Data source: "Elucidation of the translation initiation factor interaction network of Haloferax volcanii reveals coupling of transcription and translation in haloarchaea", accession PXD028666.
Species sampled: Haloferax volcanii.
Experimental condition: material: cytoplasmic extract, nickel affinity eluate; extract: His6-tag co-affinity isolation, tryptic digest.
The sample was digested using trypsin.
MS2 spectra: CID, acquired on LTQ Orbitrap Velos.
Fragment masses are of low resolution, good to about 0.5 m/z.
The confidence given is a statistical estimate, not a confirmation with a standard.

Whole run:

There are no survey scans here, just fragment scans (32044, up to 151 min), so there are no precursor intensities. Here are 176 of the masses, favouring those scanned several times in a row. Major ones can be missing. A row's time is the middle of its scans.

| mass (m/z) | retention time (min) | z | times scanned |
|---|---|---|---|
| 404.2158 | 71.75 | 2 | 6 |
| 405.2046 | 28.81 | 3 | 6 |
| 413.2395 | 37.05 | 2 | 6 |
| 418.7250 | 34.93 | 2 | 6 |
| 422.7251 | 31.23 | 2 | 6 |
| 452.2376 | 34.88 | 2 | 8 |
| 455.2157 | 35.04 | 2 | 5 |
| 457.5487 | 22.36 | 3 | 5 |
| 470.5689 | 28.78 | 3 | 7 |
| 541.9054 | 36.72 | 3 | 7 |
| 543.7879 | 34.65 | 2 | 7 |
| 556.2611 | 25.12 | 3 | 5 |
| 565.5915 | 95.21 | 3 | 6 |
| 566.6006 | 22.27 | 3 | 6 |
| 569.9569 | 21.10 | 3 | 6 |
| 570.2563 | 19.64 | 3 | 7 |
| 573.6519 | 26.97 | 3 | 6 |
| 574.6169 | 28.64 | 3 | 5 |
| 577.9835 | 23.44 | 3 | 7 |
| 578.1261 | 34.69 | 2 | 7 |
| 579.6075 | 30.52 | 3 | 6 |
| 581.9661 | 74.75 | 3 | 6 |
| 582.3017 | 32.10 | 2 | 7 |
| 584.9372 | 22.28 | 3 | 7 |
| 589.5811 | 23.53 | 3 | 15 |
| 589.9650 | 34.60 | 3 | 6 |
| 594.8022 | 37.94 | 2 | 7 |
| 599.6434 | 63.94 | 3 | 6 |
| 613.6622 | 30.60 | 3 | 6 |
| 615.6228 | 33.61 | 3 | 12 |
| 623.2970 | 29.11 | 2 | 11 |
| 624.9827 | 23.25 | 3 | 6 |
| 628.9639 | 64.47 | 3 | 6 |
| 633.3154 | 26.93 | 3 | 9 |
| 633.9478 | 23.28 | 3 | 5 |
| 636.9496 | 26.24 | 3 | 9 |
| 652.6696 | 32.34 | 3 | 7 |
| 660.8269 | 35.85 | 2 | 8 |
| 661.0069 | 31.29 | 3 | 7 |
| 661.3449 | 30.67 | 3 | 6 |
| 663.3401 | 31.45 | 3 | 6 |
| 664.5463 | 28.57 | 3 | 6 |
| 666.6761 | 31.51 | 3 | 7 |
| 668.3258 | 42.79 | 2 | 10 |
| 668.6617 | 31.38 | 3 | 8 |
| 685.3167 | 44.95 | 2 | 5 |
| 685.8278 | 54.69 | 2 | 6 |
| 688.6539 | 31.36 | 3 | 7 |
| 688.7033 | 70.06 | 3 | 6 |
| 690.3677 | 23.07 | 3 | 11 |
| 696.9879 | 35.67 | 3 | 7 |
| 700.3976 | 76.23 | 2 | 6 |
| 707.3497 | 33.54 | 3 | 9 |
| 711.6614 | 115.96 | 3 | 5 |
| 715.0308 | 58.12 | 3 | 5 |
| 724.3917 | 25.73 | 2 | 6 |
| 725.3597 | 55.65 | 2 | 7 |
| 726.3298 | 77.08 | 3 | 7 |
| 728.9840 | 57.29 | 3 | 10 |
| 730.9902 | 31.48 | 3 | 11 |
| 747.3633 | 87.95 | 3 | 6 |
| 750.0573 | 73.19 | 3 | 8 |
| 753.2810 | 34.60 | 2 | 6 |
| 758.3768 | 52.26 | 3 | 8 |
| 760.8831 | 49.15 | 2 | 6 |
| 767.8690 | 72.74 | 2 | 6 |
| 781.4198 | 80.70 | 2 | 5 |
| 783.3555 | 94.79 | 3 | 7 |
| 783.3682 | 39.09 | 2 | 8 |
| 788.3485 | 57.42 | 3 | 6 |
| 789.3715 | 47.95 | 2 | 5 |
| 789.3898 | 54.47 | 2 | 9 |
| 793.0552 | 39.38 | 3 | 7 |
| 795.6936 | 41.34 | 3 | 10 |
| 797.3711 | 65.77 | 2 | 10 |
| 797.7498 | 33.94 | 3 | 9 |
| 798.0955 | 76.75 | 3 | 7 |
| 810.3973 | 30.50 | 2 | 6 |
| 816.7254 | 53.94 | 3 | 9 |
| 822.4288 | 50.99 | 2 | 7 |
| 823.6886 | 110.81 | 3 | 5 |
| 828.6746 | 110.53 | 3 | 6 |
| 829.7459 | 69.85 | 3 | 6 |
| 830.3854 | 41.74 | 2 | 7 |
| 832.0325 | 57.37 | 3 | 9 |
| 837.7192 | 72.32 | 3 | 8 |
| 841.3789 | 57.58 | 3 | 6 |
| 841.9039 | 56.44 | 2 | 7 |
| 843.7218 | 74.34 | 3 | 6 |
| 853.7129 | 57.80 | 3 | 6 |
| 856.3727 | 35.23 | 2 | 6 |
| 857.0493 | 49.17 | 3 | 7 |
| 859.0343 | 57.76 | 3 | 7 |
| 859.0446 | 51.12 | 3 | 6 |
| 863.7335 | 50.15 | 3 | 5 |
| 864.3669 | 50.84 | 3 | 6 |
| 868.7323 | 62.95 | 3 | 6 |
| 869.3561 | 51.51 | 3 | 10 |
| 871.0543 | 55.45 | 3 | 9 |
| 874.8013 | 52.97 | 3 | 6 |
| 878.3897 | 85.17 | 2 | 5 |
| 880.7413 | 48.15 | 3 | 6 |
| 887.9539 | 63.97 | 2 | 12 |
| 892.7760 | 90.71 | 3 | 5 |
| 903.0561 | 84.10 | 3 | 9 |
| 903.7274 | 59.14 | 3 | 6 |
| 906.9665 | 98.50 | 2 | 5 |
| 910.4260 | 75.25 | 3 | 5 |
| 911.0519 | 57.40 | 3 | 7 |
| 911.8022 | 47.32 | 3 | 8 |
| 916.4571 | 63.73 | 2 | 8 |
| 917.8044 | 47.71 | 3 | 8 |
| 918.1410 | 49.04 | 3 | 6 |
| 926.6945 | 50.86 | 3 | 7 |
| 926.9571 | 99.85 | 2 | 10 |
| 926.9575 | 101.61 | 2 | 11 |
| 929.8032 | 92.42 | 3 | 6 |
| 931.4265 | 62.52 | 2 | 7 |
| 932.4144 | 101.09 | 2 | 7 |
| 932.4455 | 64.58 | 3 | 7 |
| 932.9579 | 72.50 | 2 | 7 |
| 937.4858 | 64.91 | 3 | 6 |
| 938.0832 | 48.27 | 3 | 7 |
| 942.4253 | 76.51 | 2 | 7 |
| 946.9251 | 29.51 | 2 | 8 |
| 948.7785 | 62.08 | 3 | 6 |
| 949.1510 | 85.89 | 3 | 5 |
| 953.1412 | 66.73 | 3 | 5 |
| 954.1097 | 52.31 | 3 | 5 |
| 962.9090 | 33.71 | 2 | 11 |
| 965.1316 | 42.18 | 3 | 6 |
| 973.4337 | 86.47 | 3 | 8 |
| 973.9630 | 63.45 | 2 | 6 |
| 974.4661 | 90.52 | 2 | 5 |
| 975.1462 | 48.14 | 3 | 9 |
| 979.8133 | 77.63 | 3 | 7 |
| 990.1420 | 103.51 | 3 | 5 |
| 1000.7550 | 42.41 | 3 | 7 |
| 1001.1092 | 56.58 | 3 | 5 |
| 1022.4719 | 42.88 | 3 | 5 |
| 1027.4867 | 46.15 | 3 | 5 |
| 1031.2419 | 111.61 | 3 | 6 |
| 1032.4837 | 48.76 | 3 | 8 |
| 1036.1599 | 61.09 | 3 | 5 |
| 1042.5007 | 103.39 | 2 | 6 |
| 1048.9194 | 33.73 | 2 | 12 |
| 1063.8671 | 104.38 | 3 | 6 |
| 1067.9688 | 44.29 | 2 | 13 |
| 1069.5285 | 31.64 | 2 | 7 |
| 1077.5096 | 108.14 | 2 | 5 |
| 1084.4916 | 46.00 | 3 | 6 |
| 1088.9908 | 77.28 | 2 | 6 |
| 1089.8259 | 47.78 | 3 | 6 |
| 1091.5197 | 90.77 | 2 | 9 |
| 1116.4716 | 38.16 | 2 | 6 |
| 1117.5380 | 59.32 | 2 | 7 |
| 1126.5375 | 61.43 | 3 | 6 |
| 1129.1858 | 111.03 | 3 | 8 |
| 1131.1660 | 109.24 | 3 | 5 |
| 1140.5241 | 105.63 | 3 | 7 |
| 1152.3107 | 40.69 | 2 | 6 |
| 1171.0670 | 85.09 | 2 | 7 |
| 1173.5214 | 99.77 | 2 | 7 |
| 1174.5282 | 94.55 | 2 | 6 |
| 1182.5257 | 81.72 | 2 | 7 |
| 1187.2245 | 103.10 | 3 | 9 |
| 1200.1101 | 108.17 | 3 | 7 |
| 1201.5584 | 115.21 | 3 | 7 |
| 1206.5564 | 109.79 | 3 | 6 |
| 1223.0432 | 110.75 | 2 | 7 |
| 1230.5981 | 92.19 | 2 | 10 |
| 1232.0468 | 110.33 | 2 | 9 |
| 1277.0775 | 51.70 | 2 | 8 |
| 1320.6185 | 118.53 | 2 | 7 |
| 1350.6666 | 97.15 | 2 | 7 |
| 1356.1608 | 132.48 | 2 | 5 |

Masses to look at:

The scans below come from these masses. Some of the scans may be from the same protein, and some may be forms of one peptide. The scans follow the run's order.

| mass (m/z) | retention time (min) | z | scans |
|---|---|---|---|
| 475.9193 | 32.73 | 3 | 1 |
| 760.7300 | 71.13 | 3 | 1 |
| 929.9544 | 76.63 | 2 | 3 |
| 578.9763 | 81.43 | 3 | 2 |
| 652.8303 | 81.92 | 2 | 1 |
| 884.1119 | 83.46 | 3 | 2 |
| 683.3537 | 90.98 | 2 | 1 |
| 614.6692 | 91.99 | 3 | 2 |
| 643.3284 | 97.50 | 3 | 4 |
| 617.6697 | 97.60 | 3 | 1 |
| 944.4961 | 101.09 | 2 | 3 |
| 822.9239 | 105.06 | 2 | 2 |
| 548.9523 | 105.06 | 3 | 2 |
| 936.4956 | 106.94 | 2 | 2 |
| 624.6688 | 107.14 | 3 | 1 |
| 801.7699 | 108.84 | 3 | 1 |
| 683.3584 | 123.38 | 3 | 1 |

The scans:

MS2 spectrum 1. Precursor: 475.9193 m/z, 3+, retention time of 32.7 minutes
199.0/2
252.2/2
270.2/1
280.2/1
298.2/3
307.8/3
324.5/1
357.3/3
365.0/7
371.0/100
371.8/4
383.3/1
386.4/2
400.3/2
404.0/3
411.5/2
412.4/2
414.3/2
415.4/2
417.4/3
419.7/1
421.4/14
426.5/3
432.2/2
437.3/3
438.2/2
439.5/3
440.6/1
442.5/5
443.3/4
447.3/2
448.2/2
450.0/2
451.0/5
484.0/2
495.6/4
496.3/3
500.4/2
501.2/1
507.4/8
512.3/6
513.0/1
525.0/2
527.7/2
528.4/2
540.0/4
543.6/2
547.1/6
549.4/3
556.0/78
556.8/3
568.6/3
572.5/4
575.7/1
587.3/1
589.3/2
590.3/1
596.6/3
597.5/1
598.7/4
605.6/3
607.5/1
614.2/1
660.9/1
Peak assignments: 371.0 y11+++, 421.4 y8++, 507.4 y10++, 556.0 y11++
Suggested sequence: ESVPTAGAVPEGRR
Estimated confidence: fairly high
Protein: GTP-binding protein (JK351_06720, A0A8T5CPA8)

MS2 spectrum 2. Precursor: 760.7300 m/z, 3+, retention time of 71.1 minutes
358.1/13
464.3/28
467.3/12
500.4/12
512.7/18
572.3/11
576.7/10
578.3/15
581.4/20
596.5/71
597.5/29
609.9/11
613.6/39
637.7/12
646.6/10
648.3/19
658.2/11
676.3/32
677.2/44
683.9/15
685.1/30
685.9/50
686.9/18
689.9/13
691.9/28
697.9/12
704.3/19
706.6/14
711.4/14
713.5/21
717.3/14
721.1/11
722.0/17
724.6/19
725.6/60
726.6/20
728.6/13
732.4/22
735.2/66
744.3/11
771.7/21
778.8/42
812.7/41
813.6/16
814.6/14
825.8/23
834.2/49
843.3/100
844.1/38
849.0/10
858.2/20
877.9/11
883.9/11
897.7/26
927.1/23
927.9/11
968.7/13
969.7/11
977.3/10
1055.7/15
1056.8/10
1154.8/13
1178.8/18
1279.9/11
Peak assignments: 358.1 b6++, 596.5 y6, 597.5 y6 13C, 613.6 b11++, 725.6 y7, 726.6 y7 13C, 735.2 b14++, 778.8 b15++, 812.7 y8, 813.6 y8 13C, 834.2 b16-H2O++, 843.3 b16++, 968.7 y10 or b19++, 1055.7 y11, 1056.8 y11 13C, 1154.8 b10
Suggested sequence: ERSFGHLVVEASGVSEPGPVAR
Estimated confidence: fairly high
Protein: GTP-binding protein (JK351_06720, A0A8T5CPA8)

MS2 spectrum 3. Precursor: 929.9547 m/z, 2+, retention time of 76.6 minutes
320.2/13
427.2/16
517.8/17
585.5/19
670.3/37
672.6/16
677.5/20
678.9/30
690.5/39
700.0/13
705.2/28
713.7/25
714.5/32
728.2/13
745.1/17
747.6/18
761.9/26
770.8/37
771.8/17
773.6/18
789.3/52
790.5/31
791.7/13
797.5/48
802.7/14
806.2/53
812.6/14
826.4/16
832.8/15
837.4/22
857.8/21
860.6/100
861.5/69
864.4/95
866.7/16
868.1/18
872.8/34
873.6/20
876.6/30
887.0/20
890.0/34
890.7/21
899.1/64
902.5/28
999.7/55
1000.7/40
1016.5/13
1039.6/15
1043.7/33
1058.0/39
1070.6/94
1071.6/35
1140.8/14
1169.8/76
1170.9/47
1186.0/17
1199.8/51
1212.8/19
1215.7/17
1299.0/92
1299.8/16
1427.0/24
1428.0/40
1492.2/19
Peak assignments: 320.2 y3, 585.5 b11++, 690.5 y7, 770.8 b15++, 789.3 y8 or b7, 806.2 b16++, 860.6 b8, 861.5 b8 13C, 902.5 y9, 999.7 y10, 1000.7 y10 13C, 1070.6 y11, 1071.6 y11 13C, 1169.8 b11, 1170.9 b11 13C, 1299.0 b12, 1299.8 b12 13C, 1427.0 b14
Suggested sequence: STVERTDAPIVEGALADD
Estimated confidence: high
Protein: DNA double-strand break repair Rad50 ATPase (rad50, D4GUK1)

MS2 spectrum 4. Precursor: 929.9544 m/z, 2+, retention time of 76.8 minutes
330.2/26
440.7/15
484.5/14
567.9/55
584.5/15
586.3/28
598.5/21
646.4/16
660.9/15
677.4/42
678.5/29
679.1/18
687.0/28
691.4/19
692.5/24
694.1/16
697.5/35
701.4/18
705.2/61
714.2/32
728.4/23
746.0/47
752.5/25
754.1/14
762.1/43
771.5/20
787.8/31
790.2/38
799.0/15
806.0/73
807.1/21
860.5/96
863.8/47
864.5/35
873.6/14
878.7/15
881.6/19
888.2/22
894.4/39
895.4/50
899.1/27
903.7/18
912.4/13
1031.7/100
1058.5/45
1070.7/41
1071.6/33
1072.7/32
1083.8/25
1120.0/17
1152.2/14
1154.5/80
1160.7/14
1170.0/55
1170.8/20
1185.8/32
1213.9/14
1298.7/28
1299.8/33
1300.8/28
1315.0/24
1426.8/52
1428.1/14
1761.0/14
Same precursor as scan 3 and at about the same time. Shared peaks include that scan's b8, b12, b14, b16++ and y11.
Peak assignments: 646.4 a6, 714.2 b14++, 771.5 b7-H2O or y8-H2O, 806.0 b16++, 860.5 b8, 863.8 b17++, 1070.7 y11, 1071.6 y11 13C, 1185.8 y12, 1298.7 b12, 1426.8 b14
Suggested sequence: STVERTDAPIVEGALADD
Estimated confidence: high
Protein: DNA double-strand break repair Rad50 ATPase (rad50, D4GUK1)

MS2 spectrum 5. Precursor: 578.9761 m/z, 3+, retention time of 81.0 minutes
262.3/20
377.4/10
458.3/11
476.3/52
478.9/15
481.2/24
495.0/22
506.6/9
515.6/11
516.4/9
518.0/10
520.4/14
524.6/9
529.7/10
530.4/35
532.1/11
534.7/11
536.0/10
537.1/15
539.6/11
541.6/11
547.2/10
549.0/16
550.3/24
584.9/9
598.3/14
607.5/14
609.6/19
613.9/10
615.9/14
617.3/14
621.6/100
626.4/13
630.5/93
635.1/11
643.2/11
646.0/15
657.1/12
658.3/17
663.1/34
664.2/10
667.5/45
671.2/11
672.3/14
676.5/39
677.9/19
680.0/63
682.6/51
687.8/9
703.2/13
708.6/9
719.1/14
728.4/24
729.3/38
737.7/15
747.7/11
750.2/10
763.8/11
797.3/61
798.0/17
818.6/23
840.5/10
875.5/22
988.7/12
Peak assignments: 262.3 y2, 377.4 y3, 458.3 y4-H2O, 476.3 y4, 495.0 y10++ or b10++, 530.4 b11++, 621.6 b13-H2O++, 630.5 b13++, 676.5 y6, 680.0 b14++, 737.7 b15++, 747.7 y7 or b7, 797.3 y15++, 818.6 b8, 875.5 b9, 988.7 y10 or b10
Suggested sequence: AAARYDVAGLATVVDSR
Estimated confidence: high
Protein: GTP-binding protein (JK351_06720, A0A8T5CPA8)

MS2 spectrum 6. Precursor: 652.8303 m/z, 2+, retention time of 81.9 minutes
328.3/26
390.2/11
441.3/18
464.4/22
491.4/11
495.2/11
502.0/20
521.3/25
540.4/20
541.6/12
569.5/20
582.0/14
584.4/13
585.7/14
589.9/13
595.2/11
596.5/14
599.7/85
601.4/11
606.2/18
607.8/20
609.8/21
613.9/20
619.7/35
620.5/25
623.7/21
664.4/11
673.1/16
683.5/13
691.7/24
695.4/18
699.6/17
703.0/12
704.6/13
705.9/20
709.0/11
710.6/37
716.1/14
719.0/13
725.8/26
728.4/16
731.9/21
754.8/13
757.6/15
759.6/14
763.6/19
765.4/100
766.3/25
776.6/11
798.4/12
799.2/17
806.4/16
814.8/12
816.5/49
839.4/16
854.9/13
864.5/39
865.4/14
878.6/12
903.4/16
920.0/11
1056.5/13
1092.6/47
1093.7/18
Peak assignments: 328.3 b3, 390.2 y3, 441.3 b4, 521.3 y4, 540.4 b5, 596.5 y10++, 765.4 y6, 766.3 y6 13C, 864.5 y7, 865.4 y7 13C, 1092.6 y9, 1093.7 y9 13C
Suggested sequence: LVDLVEDMQSR
Estimated confidence: high
Protein: DNA double-strand break repair Rad50 ATPase (rad50, D4GUK1)

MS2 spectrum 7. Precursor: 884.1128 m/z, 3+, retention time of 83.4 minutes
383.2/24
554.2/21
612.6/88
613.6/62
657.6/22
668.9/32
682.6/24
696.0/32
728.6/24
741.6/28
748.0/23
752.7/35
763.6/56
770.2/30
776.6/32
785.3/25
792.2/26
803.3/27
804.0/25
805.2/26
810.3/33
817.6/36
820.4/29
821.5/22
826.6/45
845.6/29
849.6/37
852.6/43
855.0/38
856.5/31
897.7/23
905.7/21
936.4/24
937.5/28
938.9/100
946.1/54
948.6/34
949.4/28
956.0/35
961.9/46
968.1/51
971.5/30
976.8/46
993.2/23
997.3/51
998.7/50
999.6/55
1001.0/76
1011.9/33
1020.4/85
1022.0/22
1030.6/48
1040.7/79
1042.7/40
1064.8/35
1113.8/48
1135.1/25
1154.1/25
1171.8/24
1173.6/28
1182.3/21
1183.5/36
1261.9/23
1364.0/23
Peak assignments: 612.6 y5, 741.6 y6, 763.6 b6, 845.6 y15++, 961.9 b8, 998.7 y8, 1020.4 b18++, 1113.8 y9, 1182.3 b21++, 1261.9 b12
Suggested sequence: HLQRVEVVGDAGEFDEQEPNILR
Estimated confidence: fairly high
Protein: DNA-directed RNA polymerase subunit Rpo3 (rpo3, A0A558G974)

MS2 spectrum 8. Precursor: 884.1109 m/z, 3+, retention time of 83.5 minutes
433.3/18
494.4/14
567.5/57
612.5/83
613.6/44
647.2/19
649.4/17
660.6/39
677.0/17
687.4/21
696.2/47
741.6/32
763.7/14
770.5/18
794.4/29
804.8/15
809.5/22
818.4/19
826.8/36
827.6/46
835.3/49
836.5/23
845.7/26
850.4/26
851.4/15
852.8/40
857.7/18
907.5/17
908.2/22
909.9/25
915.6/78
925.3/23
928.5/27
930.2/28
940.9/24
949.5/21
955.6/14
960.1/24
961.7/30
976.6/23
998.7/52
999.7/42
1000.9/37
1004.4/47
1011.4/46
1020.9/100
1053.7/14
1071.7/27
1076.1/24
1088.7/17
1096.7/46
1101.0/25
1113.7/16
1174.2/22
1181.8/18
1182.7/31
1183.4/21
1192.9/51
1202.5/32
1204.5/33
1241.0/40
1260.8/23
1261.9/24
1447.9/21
Same precursor as scan 7 and at about the same time. Recurring here: that scan's b6, b8, b12, y5, y6, y8, y9 and y15++.
Peak assignments: 567.5 b10++, 612.5 y5, 613.6 y5 13C, 696.2 b13++, 741.6 y6, 763.7 b6, 845.7 y15++, 955.6 b17++, 961.7 b8, 998.7 y8, 999.7 y8 13C, 1113.7 y9, 1260.8 y10, 1261.9 b12
Suggested sequence: HLQRVEVVGDAGEFDEQEPNILR
Estimated confidence: high
Protein: DNA-directed RNA polymerase subunit Rpo3 (rpo3, A0A558G974)

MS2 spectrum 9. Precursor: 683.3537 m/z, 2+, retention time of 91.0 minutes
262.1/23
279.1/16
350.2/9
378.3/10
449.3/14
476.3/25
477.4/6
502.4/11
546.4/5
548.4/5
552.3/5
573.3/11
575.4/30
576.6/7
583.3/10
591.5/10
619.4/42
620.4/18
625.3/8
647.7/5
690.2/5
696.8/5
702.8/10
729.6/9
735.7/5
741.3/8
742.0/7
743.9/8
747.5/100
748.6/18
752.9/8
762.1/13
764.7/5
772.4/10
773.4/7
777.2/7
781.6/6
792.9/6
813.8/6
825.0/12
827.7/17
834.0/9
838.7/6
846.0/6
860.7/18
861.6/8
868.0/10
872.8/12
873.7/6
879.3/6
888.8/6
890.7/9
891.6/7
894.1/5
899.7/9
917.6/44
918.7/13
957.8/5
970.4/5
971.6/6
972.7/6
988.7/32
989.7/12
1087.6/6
Peak assignments: 262.1 y2 or b2-NH3, 279.1 b2, 350.2 a3, 378.3 b3, 449.3 b4, 476.3 y4, 477.4 y4 13C, 575.4 y5, 619.4 b6, 620.4 b6 13C, 747.5 y7, 748.6 y7 13C, 860.7 y8, 861.6 y8 13C, 890.7 b9, 917.6 y9, 918.7 y9 13C, 988.7 y10
Suggested sequence: YDVAGLATVVDSR
Estimated confidence: high
Protein: GTP-binding protein (JK351_06720, A0A8T5CPA8)

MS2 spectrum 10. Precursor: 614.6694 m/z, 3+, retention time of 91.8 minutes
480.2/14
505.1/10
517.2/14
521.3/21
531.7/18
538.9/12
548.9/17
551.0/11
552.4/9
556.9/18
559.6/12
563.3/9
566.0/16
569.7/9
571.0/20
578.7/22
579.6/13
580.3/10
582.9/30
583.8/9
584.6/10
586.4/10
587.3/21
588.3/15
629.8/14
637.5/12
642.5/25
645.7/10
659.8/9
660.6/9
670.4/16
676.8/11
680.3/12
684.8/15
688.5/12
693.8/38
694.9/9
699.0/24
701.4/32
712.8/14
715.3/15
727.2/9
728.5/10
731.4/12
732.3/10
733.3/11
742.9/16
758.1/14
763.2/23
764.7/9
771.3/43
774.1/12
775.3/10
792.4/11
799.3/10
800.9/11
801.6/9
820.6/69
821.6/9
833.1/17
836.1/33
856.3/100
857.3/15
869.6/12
Peak assignments: 642.5 b13++, 688.5 y6, 701.4 y13++, 771.3 b15++, 800.9 y15++, 820.6 b16++, 856.3 b17++
Suggested sequence: AVASLGDRAAELEEKVAL
Estimated confidence: fairly high
Protein: DNA-directed RNA polymerase subunit Rpo3 (rpo3, A0A558G974)

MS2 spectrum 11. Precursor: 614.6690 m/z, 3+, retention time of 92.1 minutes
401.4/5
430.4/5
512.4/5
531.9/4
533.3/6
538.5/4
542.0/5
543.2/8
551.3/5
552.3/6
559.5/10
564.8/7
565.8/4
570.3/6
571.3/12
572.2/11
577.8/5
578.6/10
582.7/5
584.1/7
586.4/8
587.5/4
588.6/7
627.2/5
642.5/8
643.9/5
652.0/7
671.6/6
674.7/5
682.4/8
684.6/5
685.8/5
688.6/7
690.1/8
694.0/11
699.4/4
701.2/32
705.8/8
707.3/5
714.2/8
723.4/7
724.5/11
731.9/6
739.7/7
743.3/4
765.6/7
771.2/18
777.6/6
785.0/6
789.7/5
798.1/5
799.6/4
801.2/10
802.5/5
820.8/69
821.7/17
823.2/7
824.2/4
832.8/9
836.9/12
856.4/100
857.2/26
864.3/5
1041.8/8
The same precursor as scan 10 and at about the same time. The peaks in common include scan 10's b13++, b15++, b16++, b17++, y6, y13++ and y15++.
Peak assignments: 430.4 y4, 559.5 y5, 571.3 b17+++, 642.5 b13++, 688.6 y6, 701.2 y13++, 771.2 b15++, 801.2 y15++, 820.8 b16++, 836.9 y16++, 856.4 b17++, 1041.8 b11
Suggested sequence: AVASLGDRAAELEEKVAL
Estimated confidence: high
Protein: DNA-directed RNA polymerase subunit Rpo3 (rpo3, A0A558G974)

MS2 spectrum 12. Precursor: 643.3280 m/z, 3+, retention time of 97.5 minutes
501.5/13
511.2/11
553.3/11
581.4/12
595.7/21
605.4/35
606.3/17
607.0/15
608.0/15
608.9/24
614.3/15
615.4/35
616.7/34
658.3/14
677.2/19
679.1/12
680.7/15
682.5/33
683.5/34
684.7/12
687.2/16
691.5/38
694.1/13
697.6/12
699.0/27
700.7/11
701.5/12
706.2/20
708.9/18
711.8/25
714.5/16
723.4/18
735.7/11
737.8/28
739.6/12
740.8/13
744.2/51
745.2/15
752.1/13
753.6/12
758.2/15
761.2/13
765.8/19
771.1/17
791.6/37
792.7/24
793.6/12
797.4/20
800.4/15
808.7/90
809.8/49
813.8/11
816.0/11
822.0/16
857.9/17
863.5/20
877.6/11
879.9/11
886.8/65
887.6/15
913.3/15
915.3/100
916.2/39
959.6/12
Peak assignments: 744.2 y12++, 808.7 y13++, 857.9 y14++, 877.6 b16++ or y15-H2O++, 886.8 y15++, 915.3 y16++
Suggested sequence: VGGVEAELEQLDDLRER
Estimated confidence: low
Protein: DNA double-strand break repair Rad50 ATPase (rad50, D4GUK1), if the peptide is right

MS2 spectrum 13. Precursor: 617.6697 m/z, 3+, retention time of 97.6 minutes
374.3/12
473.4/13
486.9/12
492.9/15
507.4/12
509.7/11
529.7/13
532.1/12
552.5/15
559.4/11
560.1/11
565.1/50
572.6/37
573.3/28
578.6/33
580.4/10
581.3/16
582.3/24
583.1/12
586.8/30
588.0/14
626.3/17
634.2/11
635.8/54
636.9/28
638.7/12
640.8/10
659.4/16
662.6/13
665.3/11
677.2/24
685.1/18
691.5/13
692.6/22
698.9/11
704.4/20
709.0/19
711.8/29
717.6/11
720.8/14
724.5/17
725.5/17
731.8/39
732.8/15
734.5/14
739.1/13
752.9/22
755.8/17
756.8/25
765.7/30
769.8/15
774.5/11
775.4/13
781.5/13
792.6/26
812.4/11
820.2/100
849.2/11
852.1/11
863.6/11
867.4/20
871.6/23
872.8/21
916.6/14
Peak assignments: 374.3 y3, 473.4 y4, 492.9 y9++, 572.6 y5, 578.6 y11++, 582.3 b7, 635.8 y12++, 659.4 y6, 685.1 y13++, 720.8 y14++, 774.5 y7, 820.2 y17++, 867.4 b10, 871.6 y8
Suggested sequence: PDGAAAVLGDLPDSVVRAK
Estimated confidence: high
Protein: GTP-binding protein (JK351_06720, A0A8T5CPA8)

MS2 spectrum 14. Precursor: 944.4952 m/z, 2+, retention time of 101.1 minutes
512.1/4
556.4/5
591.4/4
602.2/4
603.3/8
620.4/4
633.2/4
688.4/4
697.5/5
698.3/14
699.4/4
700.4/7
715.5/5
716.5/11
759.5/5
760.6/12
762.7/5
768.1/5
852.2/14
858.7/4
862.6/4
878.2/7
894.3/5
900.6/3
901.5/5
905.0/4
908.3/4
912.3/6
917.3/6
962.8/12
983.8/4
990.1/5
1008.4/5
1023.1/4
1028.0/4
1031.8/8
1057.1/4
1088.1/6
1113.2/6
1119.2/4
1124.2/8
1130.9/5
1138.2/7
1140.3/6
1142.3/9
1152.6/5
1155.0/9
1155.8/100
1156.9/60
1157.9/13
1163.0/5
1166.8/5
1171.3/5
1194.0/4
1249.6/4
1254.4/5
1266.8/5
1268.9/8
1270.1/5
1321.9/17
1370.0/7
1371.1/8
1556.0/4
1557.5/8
Peak assignments: 602.2 b6-H2O, 603.3 b6-NH3, 620.4 b6, 715.5 b7-H2O, 716.5 b7-NH3, 759.5 y9, 858.7 y10, 901.5 a9, 1155.8 y13, 1156.9 y13 13C, 1268.9 y14, 1370.0 y15, 1556.0 y17
Suggested sequence: M(ox)NAGETIPVTVLGGSLGAGK
Estimated confidence: fairly high
Protein: GTP-binding protein (JK351_06720, A0A8T5CPA8)

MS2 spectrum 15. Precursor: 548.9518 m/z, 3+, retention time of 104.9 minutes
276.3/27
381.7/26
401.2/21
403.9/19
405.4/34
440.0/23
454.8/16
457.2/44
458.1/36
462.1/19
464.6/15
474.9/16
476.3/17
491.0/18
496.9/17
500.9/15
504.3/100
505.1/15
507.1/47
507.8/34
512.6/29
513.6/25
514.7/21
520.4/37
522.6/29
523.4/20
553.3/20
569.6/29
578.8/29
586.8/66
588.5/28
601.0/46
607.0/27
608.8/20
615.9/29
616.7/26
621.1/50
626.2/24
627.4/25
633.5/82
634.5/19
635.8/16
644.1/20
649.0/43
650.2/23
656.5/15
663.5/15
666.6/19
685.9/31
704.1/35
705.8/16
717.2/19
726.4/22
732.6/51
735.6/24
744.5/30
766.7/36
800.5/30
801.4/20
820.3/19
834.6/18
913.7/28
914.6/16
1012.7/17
Peak assignments: 276.3 y2, 401.2 b9++, 405.4 y3, 457.2 b10++, 504.3 y4, 505.1 y4 13C, 507.1 b11++, 621.1 b13++, 633.5 y5, 634.5 y5 13C, 732.6 y6, 800.5 b9, 801.4 b9 13C, 913.7 b10, 914.6 b10 13C, 1012.7 b11
Suggested sequence: SAAVEAAEALVEVETR
Estimated confidence: high
Protein: DNA double-strand break repair Rad50 ATPase (rad50, D4GUK1)

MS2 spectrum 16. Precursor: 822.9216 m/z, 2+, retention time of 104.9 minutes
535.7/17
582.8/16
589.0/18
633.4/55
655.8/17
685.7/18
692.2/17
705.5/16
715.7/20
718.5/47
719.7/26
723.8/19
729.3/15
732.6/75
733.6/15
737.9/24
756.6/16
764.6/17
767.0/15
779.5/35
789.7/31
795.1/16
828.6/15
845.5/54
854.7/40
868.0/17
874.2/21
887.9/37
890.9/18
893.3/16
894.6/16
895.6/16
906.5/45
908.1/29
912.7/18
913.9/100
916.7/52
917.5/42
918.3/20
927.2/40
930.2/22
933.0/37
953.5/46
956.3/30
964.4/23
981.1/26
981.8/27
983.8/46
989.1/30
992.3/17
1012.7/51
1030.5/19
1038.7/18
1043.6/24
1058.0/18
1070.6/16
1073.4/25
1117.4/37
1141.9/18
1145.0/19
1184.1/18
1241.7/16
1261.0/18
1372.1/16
The same neutral mass as scan 15, in a different charge state and at about the same time. The peaks in common include that scan's b11, y5 and y6.
Peak assignments: 633.4 y5, 729.3 b8, 732.6 y6, 733.6 y6 13C, 779.5 y15++, 828.6 y7-NH3, 845.5 y7, 895.6 b10-H2O, 916.7 y8, 1012.7 b11, 1141.9 b12
Suggested sequence: SAAVEAAEALVEVETR
Estimated confidence: fairly high
Protein: DNA double-strand break repair Rad50 ATPase (rad50, D4GUK1)

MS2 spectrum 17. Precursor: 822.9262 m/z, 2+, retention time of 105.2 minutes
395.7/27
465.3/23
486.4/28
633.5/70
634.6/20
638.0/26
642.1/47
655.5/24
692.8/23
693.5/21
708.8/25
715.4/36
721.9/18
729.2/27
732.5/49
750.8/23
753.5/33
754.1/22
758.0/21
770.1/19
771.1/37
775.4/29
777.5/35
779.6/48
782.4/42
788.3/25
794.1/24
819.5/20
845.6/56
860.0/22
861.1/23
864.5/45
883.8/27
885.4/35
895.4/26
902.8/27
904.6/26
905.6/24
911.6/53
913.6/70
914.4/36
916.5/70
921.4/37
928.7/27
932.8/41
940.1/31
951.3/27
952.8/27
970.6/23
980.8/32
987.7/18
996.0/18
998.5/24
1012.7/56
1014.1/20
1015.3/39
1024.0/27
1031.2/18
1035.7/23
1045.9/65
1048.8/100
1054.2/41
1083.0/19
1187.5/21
The same neutral mass as scan 15, at another charge and at about the same time. Shared peaks include scan 15's b10, b11, y5 and y6.
Peak assignments: 486.4 y4-H2O, 633.5 y5, 634.6 y5 13C, 708.8 y13++, 732.5 y6, 779.6 y15++, 845.6 y7, 913.6 b10, 914.4 b10 13C, 916.5 y8, 1012.7 b11
Suggested sequence: SAAVEAAEALVEVETR
Estimated confidence: high
Protein: DNA double-strand break repair Rad50 ATPase (rad50, D4GUK1)

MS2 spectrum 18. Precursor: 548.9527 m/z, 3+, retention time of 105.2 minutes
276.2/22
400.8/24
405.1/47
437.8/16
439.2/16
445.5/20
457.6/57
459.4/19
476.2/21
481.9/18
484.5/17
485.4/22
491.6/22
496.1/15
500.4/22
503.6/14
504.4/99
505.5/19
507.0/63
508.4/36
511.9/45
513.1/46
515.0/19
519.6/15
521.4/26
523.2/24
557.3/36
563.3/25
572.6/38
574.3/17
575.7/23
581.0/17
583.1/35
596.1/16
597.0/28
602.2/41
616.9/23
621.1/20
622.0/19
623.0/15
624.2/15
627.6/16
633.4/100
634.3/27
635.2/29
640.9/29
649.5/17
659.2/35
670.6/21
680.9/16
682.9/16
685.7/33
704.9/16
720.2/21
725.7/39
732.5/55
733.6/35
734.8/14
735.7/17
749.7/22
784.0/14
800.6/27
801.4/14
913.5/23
Same neutral mass as scan 17, in a different charge state and at about the same time. The peaks in common include that scan's b10, y5 and y6.
Peak assignments: 276.2 y2, 400.8 b9++, 457.6 b10++, 504.4 y4, 505.5 y4 13C, 507.0 b11++, 621.1 b13++, 633.4 y5, 634.3 y5 13C, 659.2 y12++, 685.7 b14++, 732.5 y6, 800.6 b9, 801.4 b9 13C, 913.5 b10
Suggested sequence: SAAVEAAEALVEVETR
Estimated confidence: high
Protein: DNA double-strand break repair Rad50 ATPase (rad50, D4GUK1)

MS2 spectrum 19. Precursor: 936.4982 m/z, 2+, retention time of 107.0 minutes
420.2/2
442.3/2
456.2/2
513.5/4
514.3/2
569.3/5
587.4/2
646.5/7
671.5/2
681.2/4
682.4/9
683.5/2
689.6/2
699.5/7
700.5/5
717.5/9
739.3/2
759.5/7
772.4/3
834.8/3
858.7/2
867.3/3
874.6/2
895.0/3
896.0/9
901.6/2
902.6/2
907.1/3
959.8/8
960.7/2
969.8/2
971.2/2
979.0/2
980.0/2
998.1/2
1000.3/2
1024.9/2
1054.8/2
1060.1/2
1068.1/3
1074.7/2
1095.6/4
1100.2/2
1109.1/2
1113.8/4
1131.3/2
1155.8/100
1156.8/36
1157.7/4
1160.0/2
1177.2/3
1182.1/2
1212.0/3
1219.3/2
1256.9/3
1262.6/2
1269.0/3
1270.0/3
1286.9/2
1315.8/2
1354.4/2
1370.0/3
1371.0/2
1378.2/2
Compared with scan 14, this peptide measures about 15.99 Da lighter. Shared peaks include scan 14's y9, y13, y14 and y15.
Peak assignments: 587.4 b6-NH3, 646.5 y8, 689.6 a7, 699.5 b7-H2O, 717.5 b7, 759.5 y9, 959.8 y11, 960.7 y11 13C, 1113.8 b11, 1155.8 y13, 1156.8 y13 13C, 1269.0 y14, 1270.0 y14 13C, 1370.0 y15, 1371.0 y15 13C
Suggested sequence: MNAGETIPVTVLGGSLGAGK
Estimated confidence: fairly high
Protein: GTP-binding protein (JK351_06720, A0A8T5CPA8)

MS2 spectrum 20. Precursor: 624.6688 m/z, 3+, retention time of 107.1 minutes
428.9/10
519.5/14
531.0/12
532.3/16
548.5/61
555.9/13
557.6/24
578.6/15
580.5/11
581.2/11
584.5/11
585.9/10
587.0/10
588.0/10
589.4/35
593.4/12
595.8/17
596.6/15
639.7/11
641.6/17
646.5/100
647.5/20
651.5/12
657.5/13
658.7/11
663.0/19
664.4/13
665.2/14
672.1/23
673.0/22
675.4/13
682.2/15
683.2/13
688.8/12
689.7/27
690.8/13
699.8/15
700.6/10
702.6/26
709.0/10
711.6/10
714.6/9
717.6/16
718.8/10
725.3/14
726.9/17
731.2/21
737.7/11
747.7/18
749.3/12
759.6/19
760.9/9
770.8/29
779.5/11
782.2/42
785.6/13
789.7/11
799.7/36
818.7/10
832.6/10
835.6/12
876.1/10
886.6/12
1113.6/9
Same neutral mass as scan 19, in a different charge state and at about the same time. The peaks in common include that scan's b11, y8 and y9.
Peak assignments: 548.5 b11-H2O++, 557.6 b11++, 578.6 y13++, 589.4 y7, 646.5 y8, 647.5 y8 13C, 714.6 b15++, 759.6 y9, 799.7 b17++, 1113.6 b11
Suggested sequence: MNAGETIPVTVLGGSLGAGK
Estimated confidence: fairly high
Protein: GTP-binding protein (JK351_06720, A0A8T5CPA8)

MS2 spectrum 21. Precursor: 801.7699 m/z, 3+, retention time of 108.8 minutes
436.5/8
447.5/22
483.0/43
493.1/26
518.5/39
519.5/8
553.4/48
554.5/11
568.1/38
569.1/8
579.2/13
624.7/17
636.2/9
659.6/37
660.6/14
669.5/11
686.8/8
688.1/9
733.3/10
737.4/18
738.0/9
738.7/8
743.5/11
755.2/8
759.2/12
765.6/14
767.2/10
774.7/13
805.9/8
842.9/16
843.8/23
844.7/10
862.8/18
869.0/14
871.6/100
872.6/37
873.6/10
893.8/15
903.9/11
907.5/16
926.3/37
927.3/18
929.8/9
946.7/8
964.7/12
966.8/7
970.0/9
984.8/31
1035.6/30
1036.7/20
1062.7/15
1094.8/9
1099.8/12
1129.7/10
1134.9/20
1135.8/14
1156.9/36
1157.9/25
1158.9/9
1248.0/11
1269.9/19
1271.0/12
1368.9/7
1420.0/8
Compared with scan 13, the neutral mass is about 552.30 Da heavier. Recurring here: that scan's y6, y7, y8 and y9++. Moved by the same mass: scan 13's b7 to 1134.9 (b12 here), b10 to 1420.0 (b15 here).
Peak assignments: 436.5 y8++, 447.5 b9++, 483.0 b10++, 493.1 y9++, 518.5 b11++, 553.4 b5, 568.1 b12++, 579.2 y11++, 624.7 b13++, 659.6 y6, 660.6 y6 13C, 765.6 b7, 767.2 b16++, 774.7 y7, 871.6 y8, 872.6 y8 13C, 926.3 y19++, 946.7 b10-H2O, 964.7 b10, 966.8 y9-H2O, 984.8 y9, 1035.6 b11, 1036.7 b11 13C, 1099.8 y10, 1134.9 b12, 1135.8 b12 13C, 1156.9 y11, 1157.9 y11 13C, 1269.9 y12, 1271.0 y12 13C, 1368.9 y13, 1420.0 b15
Suggested sequence: RAPLDPDGAAAVLGDLPDSVVRAK
Estimated confidence: high
Protein: GTP-binding protein (JK351_06720, A0A8T5CPA8)

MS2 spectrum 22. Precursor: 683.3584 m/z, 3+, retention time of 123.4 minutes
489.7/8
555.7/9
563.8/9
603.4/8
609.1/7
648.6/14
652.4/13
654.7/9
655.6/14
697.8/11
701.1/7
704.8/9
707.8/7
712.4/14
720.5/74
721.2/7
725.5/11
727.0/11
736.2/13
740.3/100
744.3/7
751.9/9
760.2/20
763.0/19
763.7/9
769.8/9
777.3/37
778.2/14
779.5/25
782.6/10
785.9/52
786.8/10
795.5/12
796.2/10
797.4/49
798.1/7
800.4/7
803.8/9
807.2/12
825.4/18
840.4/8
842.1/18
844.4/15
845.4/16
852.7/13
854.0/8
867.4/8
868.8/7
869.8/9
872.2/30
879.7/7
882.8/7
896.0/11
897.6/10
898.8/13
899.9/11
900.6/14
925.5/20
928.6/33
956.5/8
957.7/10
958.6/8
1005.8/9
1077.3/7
Peak assignments: 489.7 b11++, 609.1 b6, 720.5 y15++, 785.9 b17-H2O++, 900.6 y8, 928.6 b20-H2O++, 957.7 y9
Suggested sequence: APLDPDGAAAVLGDLPDSVVR
Estimated confidence: medium
Protein: GTP-binding protein (JK351_06720, A0A8T5CPA8), if the peptide is right

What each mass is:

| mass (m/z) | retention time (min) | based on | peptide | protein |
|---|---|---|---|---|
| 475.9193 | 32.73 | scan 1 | ESVPTAGAVPEGRR | GTP-binding protein (A0A8T5CPA8) |
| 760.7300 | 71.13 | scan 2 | ERSFGHLVVEASGVSEPGPVAR | GTP-binding protein (A0A8T5CPA8) |
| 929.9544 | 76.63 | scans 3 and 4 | STVERTDAPIVEGALADD | rad50 |
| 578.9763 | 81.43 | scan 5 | AAARYDVAGLATVVDSR | GTP-binding protein (A0A8T5CPA8) |
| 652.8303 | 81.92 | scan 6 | LVDLVEDMQSR | rad50 |
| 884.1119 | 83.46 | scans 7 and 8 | HLQRVEVVGDAGEFDEQEPNILR | rpo3 |
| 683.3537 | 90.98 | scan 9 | YDVAGLATVVDSR | GTP-binding protein (A0A8T5CPA8) |
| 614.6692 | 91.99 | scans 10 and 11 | AVASLGDRAAELEEKVAL | rpo3 |
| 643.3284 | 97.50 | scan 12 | VGGVEAELEQLDDLRER (uncertain) | rad50, if the peptide is right |
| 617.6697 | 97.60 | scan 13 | PDGAAAVLGDLPDSVVRAK | GTP-binding protein (A0A8T5CPA8) |
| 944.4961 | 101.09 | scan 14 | M(ox)NAGETIPVTVLGGSLGAGK | GTP-binding protein (A0A8T5CPA8) |
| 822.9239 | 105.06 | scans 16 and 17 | SAAVEAAEALVEVETR | rad50 |
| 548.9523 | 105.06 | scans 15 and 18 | SAAVEAAEALVEVETR | rad50 |
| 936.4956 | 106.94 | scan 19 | MNAGETIPVTVLGGSLGAGK | GTP-binding protein (A0A8T5CPA8) |
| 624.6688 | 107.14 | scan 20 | MNAGETIPVTVLGGSLGAGK | GTP-binding protein (A0A8T5CPA8) |
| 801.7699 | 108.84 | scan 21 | RAPLDPDGAAAVLGDLPDSVVRAK | GTP-binding protein (A0A8T5CPA8) |
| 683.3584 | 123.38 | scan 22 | APLDPDGAAAVLGDLPDSVVR (uncertain) | GTP-binding protein (A0A8T5CPA8), if the peptide is right |

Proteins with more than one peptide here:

- Scans 1, 2, 5, 9, 13, 14, 19, 20 and 21: 7 peptides of GTP-binding protein (JK351_06720, A0A8T5CPA8). These scans cover residues 1-20, 91-112, 119-135, 293-316 and 428-441 of its 441 residues. Scan 22 may belong here too.
- Scans 3, 4, 6, 15, 16, 17 and 18: 3 peptides of DNA double-strand break repair Rad50 ATPase (rad50, D4GUK1). These scans cover residues 495-510, 833-843 and 876-893 of its 893 residues. Scan 12 may belong here too.
- Scans 7, 8, 10 and 11: 2 peptides of DNA-directed RNA polymerase subunit Rpo3 (rpo3, A0A558G974). These scans cover residues 153-175 and 242-259 of its 259 residues.